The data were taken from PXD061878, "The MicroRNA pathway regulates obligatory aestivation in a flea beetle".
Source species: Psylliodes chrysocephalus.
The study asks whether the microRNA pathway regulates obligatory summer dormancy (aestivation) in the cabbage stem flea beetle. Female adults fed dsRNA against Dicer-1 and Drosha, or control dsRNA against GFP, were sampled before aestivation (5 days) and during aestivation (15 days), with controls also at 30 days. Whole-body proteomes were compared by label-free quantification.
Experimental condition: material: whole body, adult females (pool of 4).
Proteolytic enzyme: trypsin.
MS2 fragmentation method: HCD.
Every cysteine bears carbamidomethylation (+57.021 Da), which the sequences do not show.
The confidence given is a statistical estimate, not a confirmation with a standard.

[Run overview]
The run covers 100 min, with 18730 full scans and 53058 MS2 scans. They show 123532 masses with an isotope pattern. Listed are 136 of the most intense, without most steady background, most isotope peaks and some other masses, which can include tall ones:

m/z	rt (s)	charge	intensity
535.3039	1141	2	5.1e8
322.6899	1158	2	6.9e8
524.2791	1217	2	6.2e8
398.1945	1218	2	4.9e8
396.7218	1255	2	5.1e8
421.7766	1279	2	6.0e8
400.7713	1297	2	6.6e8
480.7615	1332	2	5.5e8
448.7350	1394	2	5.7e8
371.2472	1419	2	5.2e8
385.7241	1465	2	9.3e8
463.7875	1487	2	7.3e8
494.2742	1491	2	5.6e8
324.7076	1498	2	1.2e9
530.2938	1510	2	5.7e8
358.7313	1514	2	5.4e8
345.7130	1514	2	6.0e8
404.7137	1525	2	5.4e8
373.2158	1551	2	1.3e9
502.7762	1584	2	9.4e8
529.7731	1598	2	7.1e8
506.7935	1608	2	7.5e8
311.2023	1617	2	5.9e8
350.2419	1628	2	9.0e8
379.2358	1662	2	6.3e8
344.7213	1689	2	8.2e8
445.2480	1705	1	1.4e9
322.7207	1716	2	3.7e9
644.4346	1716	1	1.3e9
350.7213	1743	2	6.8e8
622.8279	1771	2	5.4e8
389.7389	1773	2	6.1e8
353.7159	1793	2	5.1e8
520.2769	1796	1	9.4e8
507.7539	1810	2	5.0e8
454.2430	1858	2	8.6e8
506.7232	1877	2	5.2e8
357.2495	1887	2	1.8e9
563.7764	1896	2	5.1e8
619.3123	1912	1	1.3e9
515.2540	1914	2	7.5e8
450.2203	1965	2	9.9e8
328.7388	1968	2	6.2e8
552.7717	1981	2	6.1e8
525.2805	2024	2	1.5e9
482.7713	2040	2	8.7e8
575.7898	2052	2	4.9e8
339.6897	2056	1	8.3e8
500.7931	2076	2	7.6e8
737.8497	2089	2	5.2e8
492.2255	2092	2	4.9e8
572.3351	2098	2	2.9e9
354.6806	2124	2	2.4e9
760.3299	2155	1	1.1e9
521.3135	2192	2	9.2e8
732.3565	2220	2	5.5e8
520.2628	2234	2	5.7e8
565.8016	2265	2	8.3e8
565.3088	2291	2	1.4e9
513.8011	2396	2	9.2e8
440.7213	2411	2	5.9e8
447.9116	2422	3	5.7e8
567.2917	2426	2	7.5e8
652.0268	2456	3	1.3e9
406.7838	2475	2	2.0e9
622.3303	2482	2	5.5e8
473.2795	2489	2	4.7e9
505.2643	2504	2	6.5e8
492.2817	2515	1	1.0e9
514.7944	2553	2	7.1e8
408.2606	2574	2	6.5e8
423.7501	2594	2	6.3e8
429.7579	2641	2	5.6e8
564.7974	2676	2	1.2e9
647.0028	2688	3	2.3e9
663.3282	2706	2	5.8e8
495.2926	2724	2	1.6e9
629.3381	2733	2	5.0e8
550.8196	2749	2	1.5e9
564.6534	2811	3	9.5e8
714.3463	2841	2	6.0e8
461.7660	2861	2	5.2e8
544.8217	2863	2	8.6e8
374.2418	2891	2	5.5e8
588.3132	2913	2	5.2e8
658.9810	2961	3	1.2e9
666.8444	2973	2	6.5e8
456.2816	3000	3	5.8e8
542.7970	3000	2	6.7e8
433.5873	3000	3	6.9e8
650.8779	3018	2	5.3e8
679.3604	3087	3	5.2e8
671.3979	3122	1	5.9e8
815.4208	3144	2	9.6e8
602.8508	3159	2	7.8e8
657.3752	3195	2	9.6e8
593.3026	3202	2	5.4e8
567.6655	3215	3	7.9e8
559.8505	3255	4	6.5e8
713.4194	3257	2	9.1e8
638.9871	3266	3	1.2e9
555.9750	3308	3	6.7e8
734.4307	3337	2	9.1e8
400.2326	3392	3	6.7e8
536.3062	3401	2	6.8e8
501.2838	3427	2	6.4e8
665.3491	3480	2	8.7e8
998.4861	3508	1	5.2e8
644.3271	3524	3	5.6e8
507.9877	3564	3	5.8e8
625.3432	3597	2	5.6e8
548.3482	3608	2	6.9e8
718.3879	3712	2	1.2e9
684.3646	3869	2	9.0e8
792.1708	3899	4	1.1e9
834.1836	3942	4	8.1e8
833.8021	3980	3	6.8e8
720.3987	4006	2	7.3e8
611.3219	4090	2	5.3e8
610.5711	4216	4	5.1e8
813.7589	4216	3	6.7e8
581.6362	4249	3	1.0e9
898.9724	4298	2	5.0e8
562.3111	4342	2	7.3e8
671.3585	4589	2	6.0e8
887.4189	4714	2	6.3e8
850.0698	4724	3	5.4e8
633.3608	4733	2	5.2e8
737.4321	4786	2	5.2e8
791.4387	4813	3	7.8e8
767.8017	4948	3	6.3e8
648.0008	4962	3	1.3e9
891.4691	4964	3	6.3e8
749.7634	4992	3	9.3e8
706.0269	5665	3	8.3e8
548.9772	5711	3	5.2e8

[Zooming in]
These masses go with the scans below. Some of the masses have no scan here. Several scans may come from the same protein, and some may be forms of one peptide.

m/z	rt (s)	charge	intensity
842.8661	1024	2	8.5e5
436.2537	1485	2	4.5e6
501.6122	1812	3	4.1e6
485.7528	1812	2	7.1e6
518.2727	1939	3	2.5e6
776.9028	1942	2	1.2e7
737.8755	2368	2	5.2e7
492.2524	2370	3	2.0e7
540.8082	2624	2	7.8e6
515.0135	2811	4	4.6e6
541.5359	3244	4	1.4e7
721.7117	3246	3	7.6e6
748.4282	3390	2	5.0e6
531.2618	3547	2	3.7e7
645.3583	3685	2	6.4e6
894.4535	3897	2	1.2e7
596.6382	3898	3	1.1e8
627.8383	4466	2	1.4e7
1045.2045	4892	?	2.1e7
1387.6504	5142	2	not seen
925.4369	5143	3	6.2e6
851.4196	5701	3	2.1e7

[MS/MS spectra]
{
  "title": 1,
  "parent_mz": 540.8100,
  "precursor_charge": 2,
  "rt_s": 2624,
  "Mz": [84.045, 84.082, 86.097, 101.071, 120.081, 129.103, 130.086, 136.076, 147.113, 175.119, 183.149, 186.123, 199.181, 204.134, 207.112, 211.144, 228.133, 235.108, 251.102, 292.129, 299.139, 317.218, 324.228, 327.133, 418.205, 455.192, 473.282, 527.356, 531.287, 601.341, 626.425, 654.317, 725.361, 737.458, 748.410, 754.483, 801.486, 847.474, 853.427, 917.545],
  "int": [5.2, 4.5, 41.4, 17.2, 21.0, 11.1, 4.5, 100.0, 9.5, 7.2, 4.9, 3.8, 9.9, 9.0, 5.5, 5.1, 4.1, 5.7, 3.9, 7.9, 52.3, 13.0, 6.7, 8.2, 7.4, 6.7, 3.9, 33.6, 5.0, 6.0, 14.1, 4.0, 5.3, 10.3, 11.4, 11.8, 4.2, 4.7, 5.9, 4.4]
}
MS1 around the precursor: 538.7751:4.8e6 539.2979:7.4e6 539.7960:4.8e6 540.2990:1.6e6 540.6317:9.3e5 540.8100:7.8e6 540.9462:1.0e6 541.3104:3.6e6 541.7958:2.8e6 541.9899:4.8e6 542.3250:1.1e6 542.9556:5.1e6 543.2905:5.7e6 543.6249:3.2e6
Assignments:
mz,ion
136.076,Imm-Y
299.139,a2
86.097,Imm-L/I
527.356,y5
101.071,Imm-Q
626.425,y6
317.218,y3
754.483,y7
129.103,y1-H2O
737.458,y7-NH3
147.113,y1
204.134,y2
327.133,b2
292.129,int. YQ
324.228,int. PIL
455.192,b3
84.045,Imm-Q-NH3
211.144,int. PI
183.149,int. PI-CO
84.082,Imm-K-NH3
130.086,y1-NH3
917.545,y8
228.133,int. QV
186.123,y2-H2O
Call: YYQVPILGK (prob. 0.99)
From: Nucleoside phosphorylase domain-containing protein (PSYICH_LOCUS11801, A0A9P0D0Z7)

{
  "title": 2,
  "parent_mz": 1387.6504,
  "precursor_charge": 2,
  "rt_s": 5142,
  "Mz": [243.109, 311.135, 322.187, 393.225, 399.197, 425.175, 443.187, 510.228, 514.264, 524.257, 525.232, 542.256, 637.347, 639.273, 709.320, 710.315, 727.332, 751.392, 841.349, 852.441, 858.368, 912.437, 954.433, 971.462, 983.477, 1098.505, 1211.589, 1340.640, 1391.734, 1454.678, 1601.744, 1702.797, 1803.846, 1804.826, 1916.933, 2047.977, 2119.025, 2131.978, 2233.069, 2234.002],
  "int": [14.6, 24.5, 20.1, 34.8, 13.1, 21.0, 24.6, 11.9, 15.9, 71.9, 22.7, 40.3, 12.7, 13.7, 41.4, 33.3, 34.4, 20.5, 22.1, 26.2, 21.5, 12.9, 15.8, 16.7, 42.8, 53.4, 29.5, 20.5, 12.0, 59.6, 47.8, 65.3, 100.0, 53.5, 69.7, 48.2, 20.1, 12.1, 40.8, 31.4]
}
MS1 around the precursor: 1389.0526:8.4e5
Assignments:
mz,ion
1803.846,y15
524.257,y4
1916.933,y16
1702.797,y14
1454.678,y12
1098.505,y9
2047.977,y17
1601.744,y13
983.477,y8
709.320,b7-H2O
2233.069,y19
542.256,b5
393.225,y3
727.332,b7
710.315,b7-NH3
2234.002,b20-NH3
1211.589,y10
852.441,y7
443.187,b4
311.135,b3-H2O
525.232,b5-NH3
841.349,b8-NH3
858.368,b8
425.175,b4-H2O
751.392,y6
1340.640,y11
322.187,y2
2119.025,y18
971.462,b9
514.264,a5
954.433,b9-NH3
243.109,int. QN
639.273,b6-NH3
399.197,int. NVNA
637.347,y5
Call: EAQNVNAMLTTFNEIDMTNIMAFR (prob. 0.99)
From: Dihydrolipoyllysine-residue succinyltransferase component of 2-oxoglutarate dehydrogenase complex, mitochondrial (PSYICH_LOCUS15619, A0A9P0DBL7)

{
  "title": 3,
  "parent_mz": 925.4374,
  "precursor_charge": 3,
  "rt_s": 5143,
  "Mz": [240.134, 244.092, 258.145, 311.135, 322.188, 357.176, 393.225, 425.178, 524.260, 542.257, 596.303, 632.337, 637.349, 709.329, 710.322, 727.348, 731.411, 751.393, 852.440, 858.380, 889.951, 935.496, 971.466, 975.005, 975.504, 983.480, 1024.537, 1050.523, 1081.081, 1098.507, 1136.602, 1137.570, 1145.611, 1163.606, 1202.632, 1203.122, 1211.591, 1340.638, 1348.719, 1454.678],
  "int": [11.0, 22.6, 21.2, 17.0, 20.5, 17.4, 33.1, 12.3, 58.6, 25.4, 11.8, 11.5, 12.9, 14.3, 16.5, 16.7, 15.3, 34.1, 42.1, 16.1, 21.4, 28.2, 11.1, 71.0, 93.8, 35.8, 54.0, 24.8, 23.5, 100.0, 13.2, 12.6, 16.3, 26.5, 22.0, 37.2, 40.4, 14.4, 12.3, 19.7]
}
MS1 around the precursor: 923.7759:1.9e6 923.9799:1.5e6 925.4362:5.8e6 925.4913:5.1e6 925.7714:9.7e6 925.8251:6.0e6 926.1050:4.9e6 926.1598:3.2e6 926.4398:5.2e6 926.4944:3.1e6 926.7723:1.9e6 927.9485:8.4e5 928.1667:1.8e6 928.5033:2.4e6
The same neutral mass as scan 2, at another charge and at about the same time. The peaks in common include scan 2's y5, y6, y7, y8, y9, y10, y11 and y12.
Assignments:
mz,ion
1098.507,y9
524.260,y4
852.440,y7
1211.591,y10
983.480,y8
751.393,y6
393.225,y3
542.257,b5
244.092,int. NE
322.188,y2
1454.678,y12
357.176,int. NEI
311.135,b3-H2O
858.380,b8
1340.638,y11
709.329,b7-H2O
637.349,y5
425.178,b4-H2O
971.466,b9
Call: EAQNVNAMLTTFNEIDMTNIMAFR (prob. 0.99)
From: Dihydrolipoyllysine-residue succinyltransferase component of 2-oxoglutarate dehydrogenase complex, mitochondrial (PSYICH_LOCUS15619, A0A9P0DBL7)

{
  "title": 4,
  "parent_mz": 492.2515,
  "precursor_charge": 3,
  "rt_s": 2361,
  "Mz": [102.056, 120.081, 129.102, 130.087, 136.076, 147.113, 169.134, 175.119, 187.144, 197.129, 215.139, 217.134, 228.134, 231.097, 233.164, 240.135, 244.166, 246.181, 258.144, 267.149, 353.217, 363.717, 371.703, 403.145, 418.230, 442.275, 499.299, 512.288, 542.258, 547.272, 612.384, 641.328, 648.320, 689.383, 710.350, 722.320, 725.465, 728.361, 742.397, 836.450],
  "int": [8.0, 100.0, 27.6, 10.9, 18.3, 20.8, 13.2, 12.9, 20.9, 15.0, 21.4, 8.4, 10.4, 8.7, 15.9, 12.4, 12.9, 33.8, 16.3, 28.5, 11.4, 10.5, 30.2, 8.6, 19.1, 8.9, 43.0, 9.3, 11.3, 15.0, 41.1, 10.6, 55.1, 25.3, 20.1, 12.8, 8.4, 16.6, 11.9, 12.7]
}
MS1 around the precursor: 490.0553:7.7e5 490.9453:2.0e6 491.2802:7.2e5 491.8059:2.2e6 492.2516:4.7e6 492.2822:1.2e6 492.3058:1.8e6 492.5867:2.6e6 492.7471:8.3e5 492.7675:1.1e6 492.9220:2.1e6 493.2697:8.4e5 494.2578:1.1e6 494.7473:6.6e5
Assignments:
mz,ion
120.081,Imm-F
648.320,y6
246.181,y2
129.102,y1-H2O
147.113,y1
710.350,b7-H2O
418.230,y4
728.361,b7
547.272,y5
197.129,b2
169.134,a2
542.258,int. PPFAE
130.087,y1-NH3
641.328,b6
512.288,b5
231.097,int. TE
403.145,int. TEGD
102.056,Imm-E
Call: VPPFAESVTEGDVK (prob. 0.99)
From: Dihydrolipoyllysine-residue succinyltransferase component of 2-oxoglutarate dehydrogenase complex, mitochondrial (PSYICH_LOCUS15619, A0A9P0DBL7)
Probable co-eluting peptide: GVTILGPGLR, 2+, precursor 491.81. Ions: y1 175.119, b3 258.144, y4 442.275, y5 499.299, y6 612.384, y7 725.465

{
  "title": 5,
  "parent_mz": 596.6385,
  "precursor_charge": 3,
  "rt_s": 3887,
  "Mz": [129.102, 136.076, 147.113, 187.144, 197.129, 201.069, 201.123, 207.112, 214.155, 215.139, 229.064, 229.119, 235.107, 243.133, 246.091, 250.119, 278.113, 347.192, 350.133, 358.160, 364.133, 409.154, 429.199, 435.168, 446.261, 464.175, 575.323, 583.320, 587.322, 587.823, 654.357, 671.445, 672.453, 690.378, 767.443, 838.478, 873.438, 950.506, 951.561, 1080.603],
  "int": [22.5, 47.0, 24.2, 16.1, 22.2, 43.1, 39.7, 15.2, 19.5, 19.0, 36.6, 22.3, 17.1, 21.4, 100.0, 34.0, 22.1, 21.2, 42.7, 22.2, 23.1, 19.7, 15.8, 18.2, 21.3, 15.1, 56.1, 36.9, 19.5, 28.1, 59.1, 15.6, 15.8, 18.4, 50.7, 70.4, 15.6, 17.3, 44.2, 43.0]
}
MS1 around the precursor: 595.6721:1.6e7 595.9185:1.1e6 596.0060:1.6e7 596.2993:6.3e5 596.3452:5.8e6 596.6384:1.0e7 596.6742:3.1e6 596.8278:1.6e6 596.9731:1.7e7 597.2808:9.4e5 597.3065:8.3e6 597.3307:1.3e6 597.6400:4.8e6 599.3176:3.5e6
Assignments:
mz,ion
246.091,b2
838.478,y8
654.357,y6
767.443,y7
136.076,Imm-Y
951.561,y9
1080.603,y10
350.133,int. YAD
201.123,int. DI-CO
583.320,y5
229.064,b2-NH3
250.119,int. NY-CO
147.113,y1
129.102,y1-H2O
229.119,int. DI
358.160,int. DIE
278.113,int. NY
243.133,int. IE
446.261,y4
347.192,y3
409.154,b3
215.139,int. IE-CO
690.378,y13++
235.107,int. YA
429.199,int. ADIE
207.112,int. YA-CO
464.175,int. NYAD
Call: MNYADIELAIAHVAEK (prob. 0.99)
From: Dihydrolipoyllysine-residue succinyltransferase component of 2-oxoglutarate dehydrogenase complex, mitochondrial (PSYICH_LOCUS15619, A0A9P0DBL7)

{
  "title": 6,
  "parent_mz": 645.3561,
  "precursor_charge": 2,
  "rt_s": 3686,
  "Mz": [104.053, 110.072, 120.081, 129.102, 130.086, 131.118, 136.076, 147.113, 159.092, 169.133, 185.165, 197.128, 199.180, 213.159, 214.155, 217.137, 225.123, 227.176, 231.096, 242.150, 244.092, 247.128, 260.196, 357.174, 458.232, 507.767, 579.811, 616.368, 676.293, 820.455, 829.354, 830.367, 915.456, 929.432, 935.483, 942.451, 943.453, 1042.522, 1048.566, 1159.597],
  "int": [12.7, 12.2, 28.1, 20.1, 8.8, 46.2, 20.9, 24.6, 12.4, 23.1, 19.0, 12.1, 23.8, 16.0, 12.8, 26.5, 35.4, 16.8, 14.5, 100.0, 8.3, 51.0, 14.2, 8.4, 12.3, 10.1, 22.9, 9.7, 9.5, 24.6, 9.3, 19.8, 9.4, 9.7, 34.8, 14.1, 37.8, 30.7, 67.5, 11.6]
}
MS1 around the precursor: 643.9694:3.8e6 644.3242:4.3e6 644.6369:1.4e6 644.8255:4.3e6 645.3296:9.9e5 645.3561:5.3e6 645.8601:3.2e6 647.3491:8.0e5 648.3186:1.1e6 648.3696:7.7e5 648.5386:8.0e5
Assignments:
mz,ion
242.150,b2
1048.566,y9
225.123,b2-NH3
935.483,y8
120.081,Imm-F
820.455,y7
147.113,y1
199.180,int. IL-CO
579.811,y10-H2O++
129.102,y1-H2O
227.176,int. IL
260.196,y2
214.155,a2
1159.597,y10-NH3
616.368,y5
130.086,y1-NH3
357.174,int. QLD
244.092,int. NE
Call: IQLDGFNEILK (prob. 0.99)
From: Uncharacterized protein (PSYICH_LOCUS7944, A0A9P0G9K3)

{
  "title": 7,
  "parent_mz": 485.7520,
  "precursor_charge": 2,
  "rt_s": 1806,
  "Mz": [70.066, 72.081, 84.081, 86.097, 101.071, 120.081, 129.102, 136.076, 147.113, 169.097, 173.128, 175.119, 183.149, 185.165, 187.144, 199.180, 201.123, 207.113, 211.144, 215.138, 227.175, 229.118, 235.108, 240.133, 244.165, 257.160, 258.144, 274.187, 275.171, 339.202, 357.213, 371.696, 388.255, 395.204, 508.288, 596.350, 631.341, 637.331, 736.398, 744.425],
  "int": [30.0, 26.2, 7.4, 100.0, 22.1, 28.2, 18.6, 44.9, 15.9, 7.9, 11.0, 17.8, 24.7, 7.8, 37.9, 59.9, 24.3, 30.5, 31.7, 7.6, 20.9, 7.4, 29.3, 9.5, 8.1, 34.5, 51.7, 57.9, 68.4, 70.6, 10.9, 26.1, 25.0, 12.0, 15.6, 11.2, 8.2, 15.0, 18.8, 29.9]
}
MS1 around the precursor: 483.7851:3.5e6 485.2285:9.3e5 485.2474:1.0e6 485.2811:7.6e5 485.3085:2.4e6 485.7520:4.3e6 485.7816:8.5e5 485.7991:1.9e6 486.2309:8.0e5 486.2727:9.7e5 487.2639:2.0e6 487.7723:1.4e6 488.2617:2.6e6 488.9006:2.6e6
Assignments:
mz,ion
86.097,Imm-L/I
136.076,Imm-Y
207.113,a2
235.108,b2
72.081,Imm-V
736.398,y6
175.119,y1
508.288,y4
637.331,y5
395.204,y3
Call: YAVEIGYR (prob. 0.99)
From: NADP-dependent oxidoreductase domain-containing protein (PSYICH_LOCUS969, A0A9P0CES4)

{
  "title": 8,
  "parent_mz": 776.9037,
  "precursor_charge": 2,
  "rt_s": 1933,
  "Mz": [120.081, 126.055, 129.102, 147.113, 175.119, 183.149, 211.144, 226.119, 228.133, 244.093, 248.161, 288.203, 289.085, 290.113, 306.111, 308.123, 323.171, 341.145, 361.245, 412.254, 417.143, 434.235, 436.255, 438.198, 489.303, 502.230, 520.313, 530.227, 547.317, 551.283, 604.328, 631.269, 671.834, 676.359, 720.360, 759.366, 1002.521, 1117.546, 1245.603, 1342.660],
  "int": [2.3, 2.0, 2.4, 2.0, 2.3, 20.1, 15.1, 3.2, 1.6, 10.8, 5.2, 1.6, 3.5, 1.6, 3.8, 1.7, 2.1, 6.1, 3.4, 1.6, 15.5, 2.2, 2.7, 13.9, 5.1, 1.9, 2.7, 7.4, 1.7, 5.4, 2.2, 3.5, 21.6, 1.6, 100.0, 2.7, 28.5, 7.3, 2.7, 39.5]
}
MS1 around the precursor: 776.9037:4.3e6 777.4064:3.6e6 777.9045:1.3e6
Assignments:
mz,ion
720.360,y13++
1342.660,y12
1002.521,y9
671.834,y12++
183.149,a2
211.144,b2
438.198,int. PPQD
244.093,int. QD
1117.546,y10
341.145,int. PQD
551.283,b5
226.119,int. PQ
1245.603,y11
436.255,b4
175.119,y1
434.235,y4
323.171,int. PPQ
547.317,y5
676.359,y6
Call: LPPQDPTQEITGTR (prob. 0.99)
From: Dihydrolipoyllysine-residue succinyltransferase component of 2-oxoglutarate dehydrogenase complex, mitochondrial (PSYICH_LOCUS15619, A0A9P0DBL7)

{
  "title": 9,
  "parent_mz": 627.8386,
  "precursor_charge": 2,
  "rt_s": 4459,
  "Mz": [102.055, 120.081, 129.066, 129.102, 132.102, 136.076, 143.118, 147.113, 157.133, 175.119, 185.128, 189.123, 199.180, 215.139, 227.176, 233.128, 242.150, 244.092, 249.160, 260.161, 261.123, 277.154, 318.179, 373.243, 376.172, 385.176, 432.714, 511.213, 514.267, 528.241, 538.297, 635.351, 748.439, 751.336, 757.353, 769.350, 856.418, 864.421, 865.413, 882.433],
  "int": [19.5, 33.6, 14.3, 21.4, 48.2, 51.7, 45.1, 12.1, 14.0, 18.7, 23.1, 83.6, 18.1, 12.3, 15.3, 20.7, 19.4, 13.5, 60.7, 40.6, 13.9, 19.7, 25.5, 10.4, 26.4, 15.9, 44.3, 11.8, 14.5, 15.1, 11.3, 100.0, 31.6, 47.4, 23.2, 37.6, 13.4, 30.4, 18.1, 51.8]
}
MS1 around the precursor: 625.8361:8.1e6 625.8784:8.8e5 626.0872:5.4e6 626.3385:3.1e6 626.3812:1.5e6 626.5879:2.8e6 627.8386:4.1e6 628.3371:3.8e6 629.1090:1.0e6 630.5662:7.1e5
Assignments:
mz,ion
189.123,y2
882.433,b9
132.102,y1
751.336,b8-H2O
260.161,y3
769.350,b8
864.421,b9-H2O
102.055,Imm-E
242.150,y3-H2O
865.413,b9-NH3
528.241,b5
511.213,b5-NH3
373.243,y4
Call: QGVENPGSILAGL (prob. 0.99)
From: Dihydrolipoyllysine-residue succinyltransferase component of 2-oxoglutarate dehydrogenase complex, mitochondrial (PSYICH_LOCUS15619, A0A9P0DBL7)

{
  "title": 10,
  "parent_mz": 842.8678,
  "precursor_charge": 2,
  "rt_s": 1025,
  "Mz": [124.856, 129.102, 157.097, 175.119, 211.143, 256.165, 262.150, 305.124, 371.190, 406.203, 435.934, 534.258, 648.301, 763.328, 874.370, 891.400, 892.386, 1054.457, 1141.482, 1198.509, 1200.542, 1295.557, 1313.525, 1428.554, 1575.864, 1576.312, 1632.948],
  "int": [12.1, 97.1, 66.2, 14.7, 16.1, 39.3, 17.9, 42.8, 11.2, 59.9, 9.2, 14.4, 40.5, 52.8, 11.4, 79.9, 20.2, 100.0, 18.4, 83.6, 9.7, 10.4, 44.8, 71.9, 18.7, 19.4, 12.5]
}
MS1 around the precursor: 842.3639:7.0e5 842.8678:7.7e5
Assignments: no assignments
Call: not identified

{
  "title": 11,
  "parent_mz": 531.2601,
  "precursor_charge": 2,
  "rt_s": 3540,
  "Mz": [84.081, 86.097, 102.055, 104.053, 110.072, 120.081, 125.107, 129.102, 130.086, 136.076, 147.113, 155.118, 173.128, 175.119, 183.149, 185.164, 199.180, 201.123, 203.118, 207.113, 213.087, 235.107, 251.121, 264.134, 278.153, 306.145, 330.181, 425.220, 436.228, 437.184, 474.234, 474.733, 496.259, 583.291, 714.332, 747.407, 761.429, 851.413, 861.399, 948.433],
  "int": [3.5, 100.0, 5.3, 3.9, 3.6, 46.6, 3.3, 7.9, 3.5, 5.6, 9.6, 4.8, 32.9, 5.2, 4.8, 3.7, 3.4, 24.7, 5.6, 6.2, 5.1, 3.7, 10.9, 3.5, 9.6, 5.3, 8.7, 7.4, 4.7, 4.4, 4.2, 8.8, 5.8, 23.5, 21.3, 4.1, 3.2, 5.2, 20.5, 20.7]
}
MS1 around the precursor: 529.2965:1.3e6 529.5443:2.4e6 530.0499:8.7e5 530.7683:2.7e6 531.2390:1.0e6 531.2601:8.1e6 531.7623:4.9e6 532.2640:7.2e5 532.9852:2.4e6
Assignments:
mz,ion
86.097,Imm-L/I
120.081,Imm-F
173.128,a2
201.123,b2
583.291,y5
714.332,y6
948.433,y8
861.399,y7
278.153,y2
147.113,y1
330.181,b3-H2O
129.102,y1-H2O
425.220,y3
207.113,int. SF-CO
496.259,y4
306.145,int. SAF
437.184,int. FMSA
104.053,Imm-M
235.107,int. SF
84.081,Imm-K-NH3
130.086,y1-NH3
Call: LSFMSAFMK (prob. 0.99)
From: Dihydrolipoyllysine-residue succinyltransferase component of 2-oxoglutarate dehydrogenase complex, mitochondrial (PSYICH_LOCUS15619, A0A9P0DBL7)

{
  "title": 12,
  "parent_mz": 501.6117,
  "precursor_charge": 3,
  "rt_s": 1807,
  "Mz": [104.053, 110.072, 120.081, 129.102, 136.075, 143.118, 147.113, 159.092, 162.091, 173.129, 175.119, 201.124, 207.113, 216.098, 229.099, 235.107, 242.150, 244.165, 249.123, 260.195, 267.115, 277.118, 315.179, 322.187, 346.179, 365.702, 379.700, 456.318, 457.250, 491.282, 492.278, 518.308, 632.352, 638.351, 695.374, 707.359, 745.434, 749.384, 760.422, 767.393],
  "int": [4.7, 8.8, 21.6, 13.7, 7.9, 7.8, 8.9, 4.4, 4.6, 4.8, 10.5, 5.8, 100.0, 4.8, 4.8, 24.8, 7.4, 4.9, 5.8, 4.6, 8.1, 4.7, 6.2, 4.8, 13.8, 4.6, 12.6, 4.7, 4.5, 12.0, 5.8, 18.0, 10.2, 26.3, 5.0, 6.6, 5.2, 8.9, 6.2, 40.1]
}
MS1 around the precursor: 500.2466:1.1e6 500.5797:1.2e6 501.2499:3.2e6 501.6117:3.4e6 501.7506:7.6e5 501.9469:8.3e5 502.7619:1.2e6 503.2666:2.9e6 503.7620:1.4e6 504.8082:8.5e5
Assignments:
mz,ion
120.081,Imm-F
518.308,y4
379.700,b7++
175.119,y1
632.352,y5
110.072,Imm-H
143.118,a2
315.179,b6++
745.434,y6
695.374,y12++
322.187,y2
Call: IGHALHELNPVFR (prob. 0.99)
From: Phytanoyl-CoA dioxygenase (PSYICH_LOCUS15246, A0A9P0DF52)

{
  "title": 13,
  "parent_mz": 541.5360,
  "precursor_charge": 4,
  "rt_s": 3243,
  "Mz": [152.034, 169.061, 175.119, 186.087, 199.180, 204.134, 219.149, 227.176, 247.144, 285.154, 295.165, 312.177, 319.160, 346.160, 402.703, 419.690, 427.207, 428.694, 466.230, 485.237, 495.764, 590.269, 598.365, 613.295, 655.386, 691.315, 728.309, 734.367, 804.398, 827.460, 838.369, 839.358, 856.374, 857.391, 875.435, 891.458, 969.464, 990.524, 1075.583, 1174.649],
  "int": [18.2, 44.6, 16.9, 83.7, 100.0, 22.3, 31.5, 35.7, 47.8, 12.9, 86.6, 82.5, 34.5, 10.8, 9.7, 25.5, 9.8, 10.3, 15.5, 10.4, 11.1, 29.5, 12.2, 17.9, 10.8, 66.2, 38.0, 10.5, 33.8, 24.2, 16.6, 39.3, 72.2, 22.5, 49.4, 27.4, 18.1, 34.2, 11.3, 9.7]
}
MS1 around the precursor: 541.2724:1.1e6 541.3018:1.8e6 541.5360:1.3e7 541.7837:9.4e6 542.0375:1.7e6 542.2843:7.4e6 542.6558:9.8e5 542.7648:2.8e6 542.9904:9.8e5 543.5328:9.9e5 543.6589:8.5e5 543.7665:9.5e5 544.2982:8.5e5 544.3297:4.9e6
Assignments:
mz,ion
186.087,b2
312.177,y2
691.315,y5
875.435,y7
169.061,b2-NH3
804.398,y6
590.269,y4
175.119,y1
285.154,b3
346.160,y5++
427.207,y3
402.703,y6++
Call: GQVVIRPMMYIALTYDHR (prob. 0.99)
From: Dihydrolipoyllysine-residue succinyltransferase component of 2-oxoglutarate dehydrogenase complex, mitochondrial (PSYICH_LOCUS15619, A0A9P0DBL7)

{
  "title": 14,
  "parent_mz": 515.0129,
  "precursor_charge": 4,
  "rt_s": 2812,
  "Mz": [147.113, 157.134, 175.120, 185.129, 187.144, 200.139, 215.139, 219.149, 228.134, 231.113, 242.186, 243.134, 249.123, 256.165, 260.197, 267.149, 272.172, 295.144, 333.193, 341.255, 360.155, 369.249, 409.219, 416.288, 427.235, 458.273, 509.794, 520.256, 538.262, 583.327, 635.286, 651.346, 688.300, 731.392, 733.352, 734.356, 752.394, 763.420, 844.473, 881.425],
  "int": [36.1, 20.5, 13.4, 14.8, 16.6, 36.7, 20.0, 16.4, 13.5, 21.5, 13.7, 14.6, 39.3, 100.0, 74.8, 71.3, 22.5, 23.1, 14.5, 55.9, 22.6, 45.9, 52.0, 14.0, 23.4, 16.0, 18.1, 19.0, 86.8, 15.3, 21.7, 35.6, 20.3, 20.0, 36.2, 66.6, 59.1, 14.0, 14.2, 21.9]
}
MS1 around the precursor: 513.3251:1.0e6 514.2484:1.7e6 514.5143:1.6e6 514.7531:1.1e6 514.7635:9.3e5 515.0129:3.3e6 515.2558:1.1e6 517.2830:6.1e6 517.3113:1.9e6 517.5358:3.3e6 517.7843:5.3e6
Assignments:
mz,ion
260.197,y2
200.139,a2
147.113,y1
688.300,b6
509.794,y10++
583.327,y11++
763.420,y7
242.186,y2-H2O
228.134,b2
Call: NIEMEATTFAALTHHAGIK at M+2 (prob. 0.85)
From: Nucleoside phosphorylase domain-containing protein (PSYICH_LOCUS11801, A0A9P0D0Z7)

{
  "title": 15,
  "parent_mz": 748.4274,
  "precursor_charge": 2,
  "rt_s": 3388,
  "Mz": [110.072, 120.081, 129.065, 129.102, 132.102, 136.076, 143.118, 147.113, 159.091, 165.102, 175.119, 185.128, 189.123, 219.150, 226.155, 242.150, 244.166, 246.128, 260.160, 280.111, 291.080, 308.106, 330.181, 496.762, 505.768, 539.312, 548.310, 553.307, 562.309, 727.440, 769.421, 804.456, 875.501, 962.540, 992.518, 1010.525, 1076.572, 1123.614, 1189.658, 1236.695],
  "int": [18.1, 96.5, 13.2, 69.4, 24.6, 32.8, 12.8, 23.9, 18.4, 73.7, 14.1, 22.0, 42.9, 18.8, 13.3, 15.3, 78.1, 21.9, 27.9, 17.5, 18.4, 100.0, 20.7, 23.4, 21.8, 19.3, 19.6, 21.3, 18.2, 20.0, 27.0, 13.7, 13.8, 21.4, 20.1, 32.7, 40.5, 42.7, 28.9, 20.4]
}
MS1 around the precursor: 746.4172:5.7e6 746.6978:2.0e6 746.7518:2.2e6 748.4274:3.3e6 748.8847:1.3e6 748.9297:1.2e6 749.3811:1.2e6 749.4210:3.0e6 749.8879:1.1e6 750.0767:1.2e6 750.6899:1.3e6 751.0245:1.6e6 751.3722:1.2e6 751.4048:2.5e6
Against scan 9, this peptide measures about 241.18 Da heavier. Recurring here: scan 9's y1, y2 and y3. Moved by the same mass: scan 9's b5 to 769.421 (b7 here), b8 to 1010.525 (b10 here), b9 to 1123.614 (b11 here).
Assignments:
mz,ion
189.123,y2
1123.614,b11
1010.525,b10
260.160,y3
769.421,b7
132.102,y1
496.762,b10-H2O++
505.768,b10++
553.307,b11-H2O++
1236.695,b12
992.518,b10-H2O
727.440,y8
562.309,b11++
242.150,y3-H2O
Call: IKQGVENPGSILAGL (prob. 0.90)
From: Dihydrolipoyllysine-residue succinyltransferase component of 2-oxoglutarate dehydrogenase complex, mitochondrial (PSYICH_LOCUS15619, A0A9P0DBL7)
Probable co-eluting peptide: FCINSASVNFIPK, 2+, precursor 748.88. Ions: y1 147.113, y2 244.166, b2 308.106, y7 804.456, y8 875.501, y10 1076.572, y11 1189.658

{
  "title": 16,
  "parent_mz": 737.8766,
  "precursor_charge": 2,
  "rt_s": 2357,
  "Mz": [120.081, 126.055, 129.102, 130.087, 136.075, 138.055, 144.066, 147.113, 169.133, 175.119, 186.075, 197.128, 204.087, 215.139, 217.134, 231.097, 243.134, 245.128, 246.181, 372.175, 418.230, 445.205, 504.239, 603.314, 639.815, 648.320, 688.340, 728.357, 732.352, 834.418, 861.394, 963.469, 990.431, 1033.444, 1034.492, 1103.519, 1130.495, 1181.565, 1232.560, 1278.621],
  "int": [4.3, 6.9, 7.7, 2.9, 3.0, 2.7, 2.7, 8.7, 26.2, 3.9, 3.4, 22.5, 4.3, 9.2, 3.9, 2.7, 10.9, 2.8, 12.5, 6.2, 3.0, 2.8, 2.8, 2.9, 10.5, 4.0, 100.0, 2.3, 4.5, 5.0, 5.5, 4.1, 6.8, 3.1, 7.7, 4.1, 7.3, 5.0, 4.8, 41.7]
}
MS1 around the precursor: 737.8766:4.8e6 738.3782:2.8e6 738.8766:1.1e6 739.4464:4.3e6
Same neutral mass as scan 4, in a different charge state and at about the same time. Shared peaks include scan 4's b2, b7, y1, y2, y4 and y6.
Assignments:
mz,ion
688.340,y13++
1278.621,y12
169.133,a2
197.128,b2
246.181,y2
639.815,y12++
147.113,y1
129.102,y1-H2O
1034.492,y10
834.418,y8
1181.565,y11
120.081,Imm-F
963.469,y9
648.320,y6
217.134,int. PF-CO
418.230,y4
130.087,y1-NH3
445.205,int. PFAE
245.128,int. PF
231.097,int. TE
728.357,b7
Call: VPPFAESVTEGDVK (prob. 0.99)
From: Dihydrolipoyllysine-residue succinyltransferase component of 2-oxoglutarate dehydrogenase complex, mitochondrial (PSYICH_LOCUS15619, A0A9P0DBL7)

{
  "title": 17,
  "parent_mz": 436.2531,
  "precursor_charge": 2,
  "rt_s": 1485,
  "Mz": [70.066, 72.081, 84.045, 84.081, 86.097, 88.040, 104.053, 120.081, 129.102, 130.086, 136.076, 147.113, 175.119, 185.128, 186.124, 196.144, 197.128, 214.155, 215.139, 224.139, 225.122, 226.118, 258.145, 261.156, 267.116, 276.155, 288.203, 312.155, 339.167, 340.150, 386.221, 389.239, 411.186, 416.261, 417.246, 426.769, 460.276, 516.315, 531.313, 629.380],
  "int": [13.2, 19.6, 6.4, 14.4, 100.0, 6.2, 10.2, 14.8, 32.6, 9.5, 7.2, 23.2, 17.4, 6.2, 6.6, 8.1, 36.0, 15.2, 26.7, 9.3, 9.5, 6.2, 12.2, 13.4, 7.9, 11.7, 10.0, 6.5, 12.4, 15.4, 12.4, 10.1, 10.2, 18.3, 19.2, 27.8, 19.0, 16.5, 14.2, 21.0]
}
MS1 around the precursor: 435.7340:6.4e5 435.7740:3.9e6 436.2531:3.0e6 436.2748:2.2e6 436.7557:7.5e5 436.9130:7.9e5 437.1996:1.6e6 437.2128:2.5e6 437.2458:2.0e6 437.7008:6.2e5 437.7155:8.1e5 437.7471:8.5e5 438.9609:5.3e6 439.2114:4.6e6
Assignments:
mz,ion
86.097,Imm-L/I
72.081,Imm-V
416.261,y3
175.119,y1
340.150,b3-NH3
214.155,a2
339.167,b3-H2O
288.203,y2
225.122,b2-NH3
224.139,b2-H2O
84.045,Imm-Q-NH3
88.040,Imm-D
Call: QIDVQLR (prob. 0.45); or AAAAAVGGGVK (prob. 0.25)
The evidence is split between these peptides.
From: PHD-type domain-containing protein (PSYICH_LOCUS3156, A0A9P0CKG8), if the peptide is right

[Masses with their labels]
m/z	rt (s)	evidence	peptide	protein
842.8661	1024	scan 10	not assigned	-
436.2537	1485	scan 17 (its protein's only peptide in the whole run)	QIDVQLR (only a guess)	PHD-type domain-containing protein (A0A9P0CKG8), if the peptide is right (rests on one peptide)
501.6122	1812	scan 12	IGHALHELNPVFR	Phytanoyl-CoA dioxygenase (A0A9P0DF52)
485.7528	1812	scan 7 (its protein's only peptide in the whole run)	YAVEIGYR	NADP-dependent oxidoreductase domain-containing protein (A0A9P0CES4) (rests on one peptide)
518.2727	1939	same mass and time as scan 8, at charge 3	LPPQDPTQEITGTR	Dihydrolipoyllysine-residue succinyltransferase component of 2-oxoglutarate dehydrogenase complex, mitochondrial (A0A9P0DBL7)
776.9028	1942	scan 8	LPPQDPTQEITGTR	Dihydrolipoyllysine-residue succinyltransferase component of 2-oxoglutarate dehydrogenase complex, mitochondrial (A0A9P0DBL7)
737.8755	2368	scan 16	VPPFAESVTEGDVK	Dihydrolipoyllysine-residue succinyltransferase component of 2-oxoglutarate dehydrogenase complex, mitochondrial (A0A9P0DBL7)
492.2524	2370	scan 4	VPPFAESVTEGDVK	Dihydrolipoyllysine-residue succinyltransferase component of 2-oxoglutarate dehydrogenase complex, mitochondrial (A0A9P0DBL7)
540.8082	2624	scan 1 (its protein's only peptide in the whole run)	YYQVPILGK	Nucleoside phosphorylase domain-containing protein (A0A9P0D0Z7) (rests on one peptide)
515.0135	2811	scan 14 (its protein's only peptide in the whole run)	NIEMEATTFAALTHHAGIK at M+2	Nucleoside phosphorylase domain-containing protein (A0A9P0D0Z7) (rests on one peptide)
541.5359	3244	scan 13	GQVVIRPMMYIALTYDHR	Dihydrolipoyllysine-residue succinyltransferase component of 2-oxoglutarate dehydrogenase complex, mitochondrial (A0A9P0DBL7)
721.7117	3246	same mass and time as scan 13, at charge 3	GQVVIRPMMYIALTYDHR	Dihydrolipoyllysine-residue succinyltransferase component of 2-oxoglutarate dehydrogenase complex, mitochondrial (A0A9P0DBL7)
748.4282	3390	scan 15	IKQGVENPGSILAGL	Dihydrolipoyllysine-residue succinyltransferase component of 2-oxoglutarate dehydrogenase complex, mitochondrial (A0A9P0DBL7)
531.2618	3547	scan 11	LSFMSAFMK	Dihydrolipoyllysine-residue succinyltransferase component of 2-oxoglutarate dehydrogenase complex, mitochondrial (A0A9P0DBL7)
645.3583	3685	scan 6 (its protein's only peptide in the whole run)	IQLDGFNEILK	Uncharacterized protein (A0A9P0G9K3) (rests on one peptide)
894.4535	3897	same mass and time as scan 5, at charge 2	MNYADIELAIAHVAEK	Dihydrolipoyllysine-residue succinyltransferase component of 2-oxoglutarate dehydrogenase complex, mitochondrial (A0A9P0DBL7)
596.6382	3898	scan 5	MNYADIELAIAHVAEK	Dihydrolipoyllysine-residue succinyltransferase component of 2-oxoglutarate dehydrogenase complex, mitochondrial (A0A9P0DBL7)
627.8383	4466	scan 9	QGVENPGSILAGL	Dihydrolipoyllysine-residue succinyltransferase component of 2-oxoglutarate dehydrogenase complex, mitochondrial (A0A9P0DBL7)
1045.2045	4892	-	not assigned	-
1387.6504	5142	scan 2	EAQNVNAMLTTFNEIDMTNIMAFR	Dihydrolipoyllysine-residue succinyltransferase component of 2-oxoglutarate dehydrogenase complex, mitochondrial (A0A9P0DBL7)
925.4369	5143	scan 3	EAQNVNAMLTTFNEIDMTNIMAFR	Dihydrolipoyllysine-residue succinyltransferase component of 2-oxoglutarate dehydrogenase complex, mitochondrial (A0A9P0DBL7)
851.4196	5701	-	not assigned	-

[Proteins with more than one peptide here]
- Scans 1 and 14: 2 peptides of Nucleoside phosphorylase domain-containing protein (PSYICH_LOCUS11801, A0A9P0D0Z7). These scans cover residues 188-196 and 268-286 of its 362 residues.
- Scans 2, 3, 4, 5, 8, 9, 11, 13, 15 and 16: 8 peptides of Dihydrolipoyllysine-residue succinyltransferase component of 2-oxoglutarate dehydrogenase complex, mitochondrial (PSYICH_LOCUS15619, A0A9P0DBL7). These scans cover residues 85-98, 235-248, 268-291, 306-314, 364-379, 434-451 and 465-479 of its 479 residues.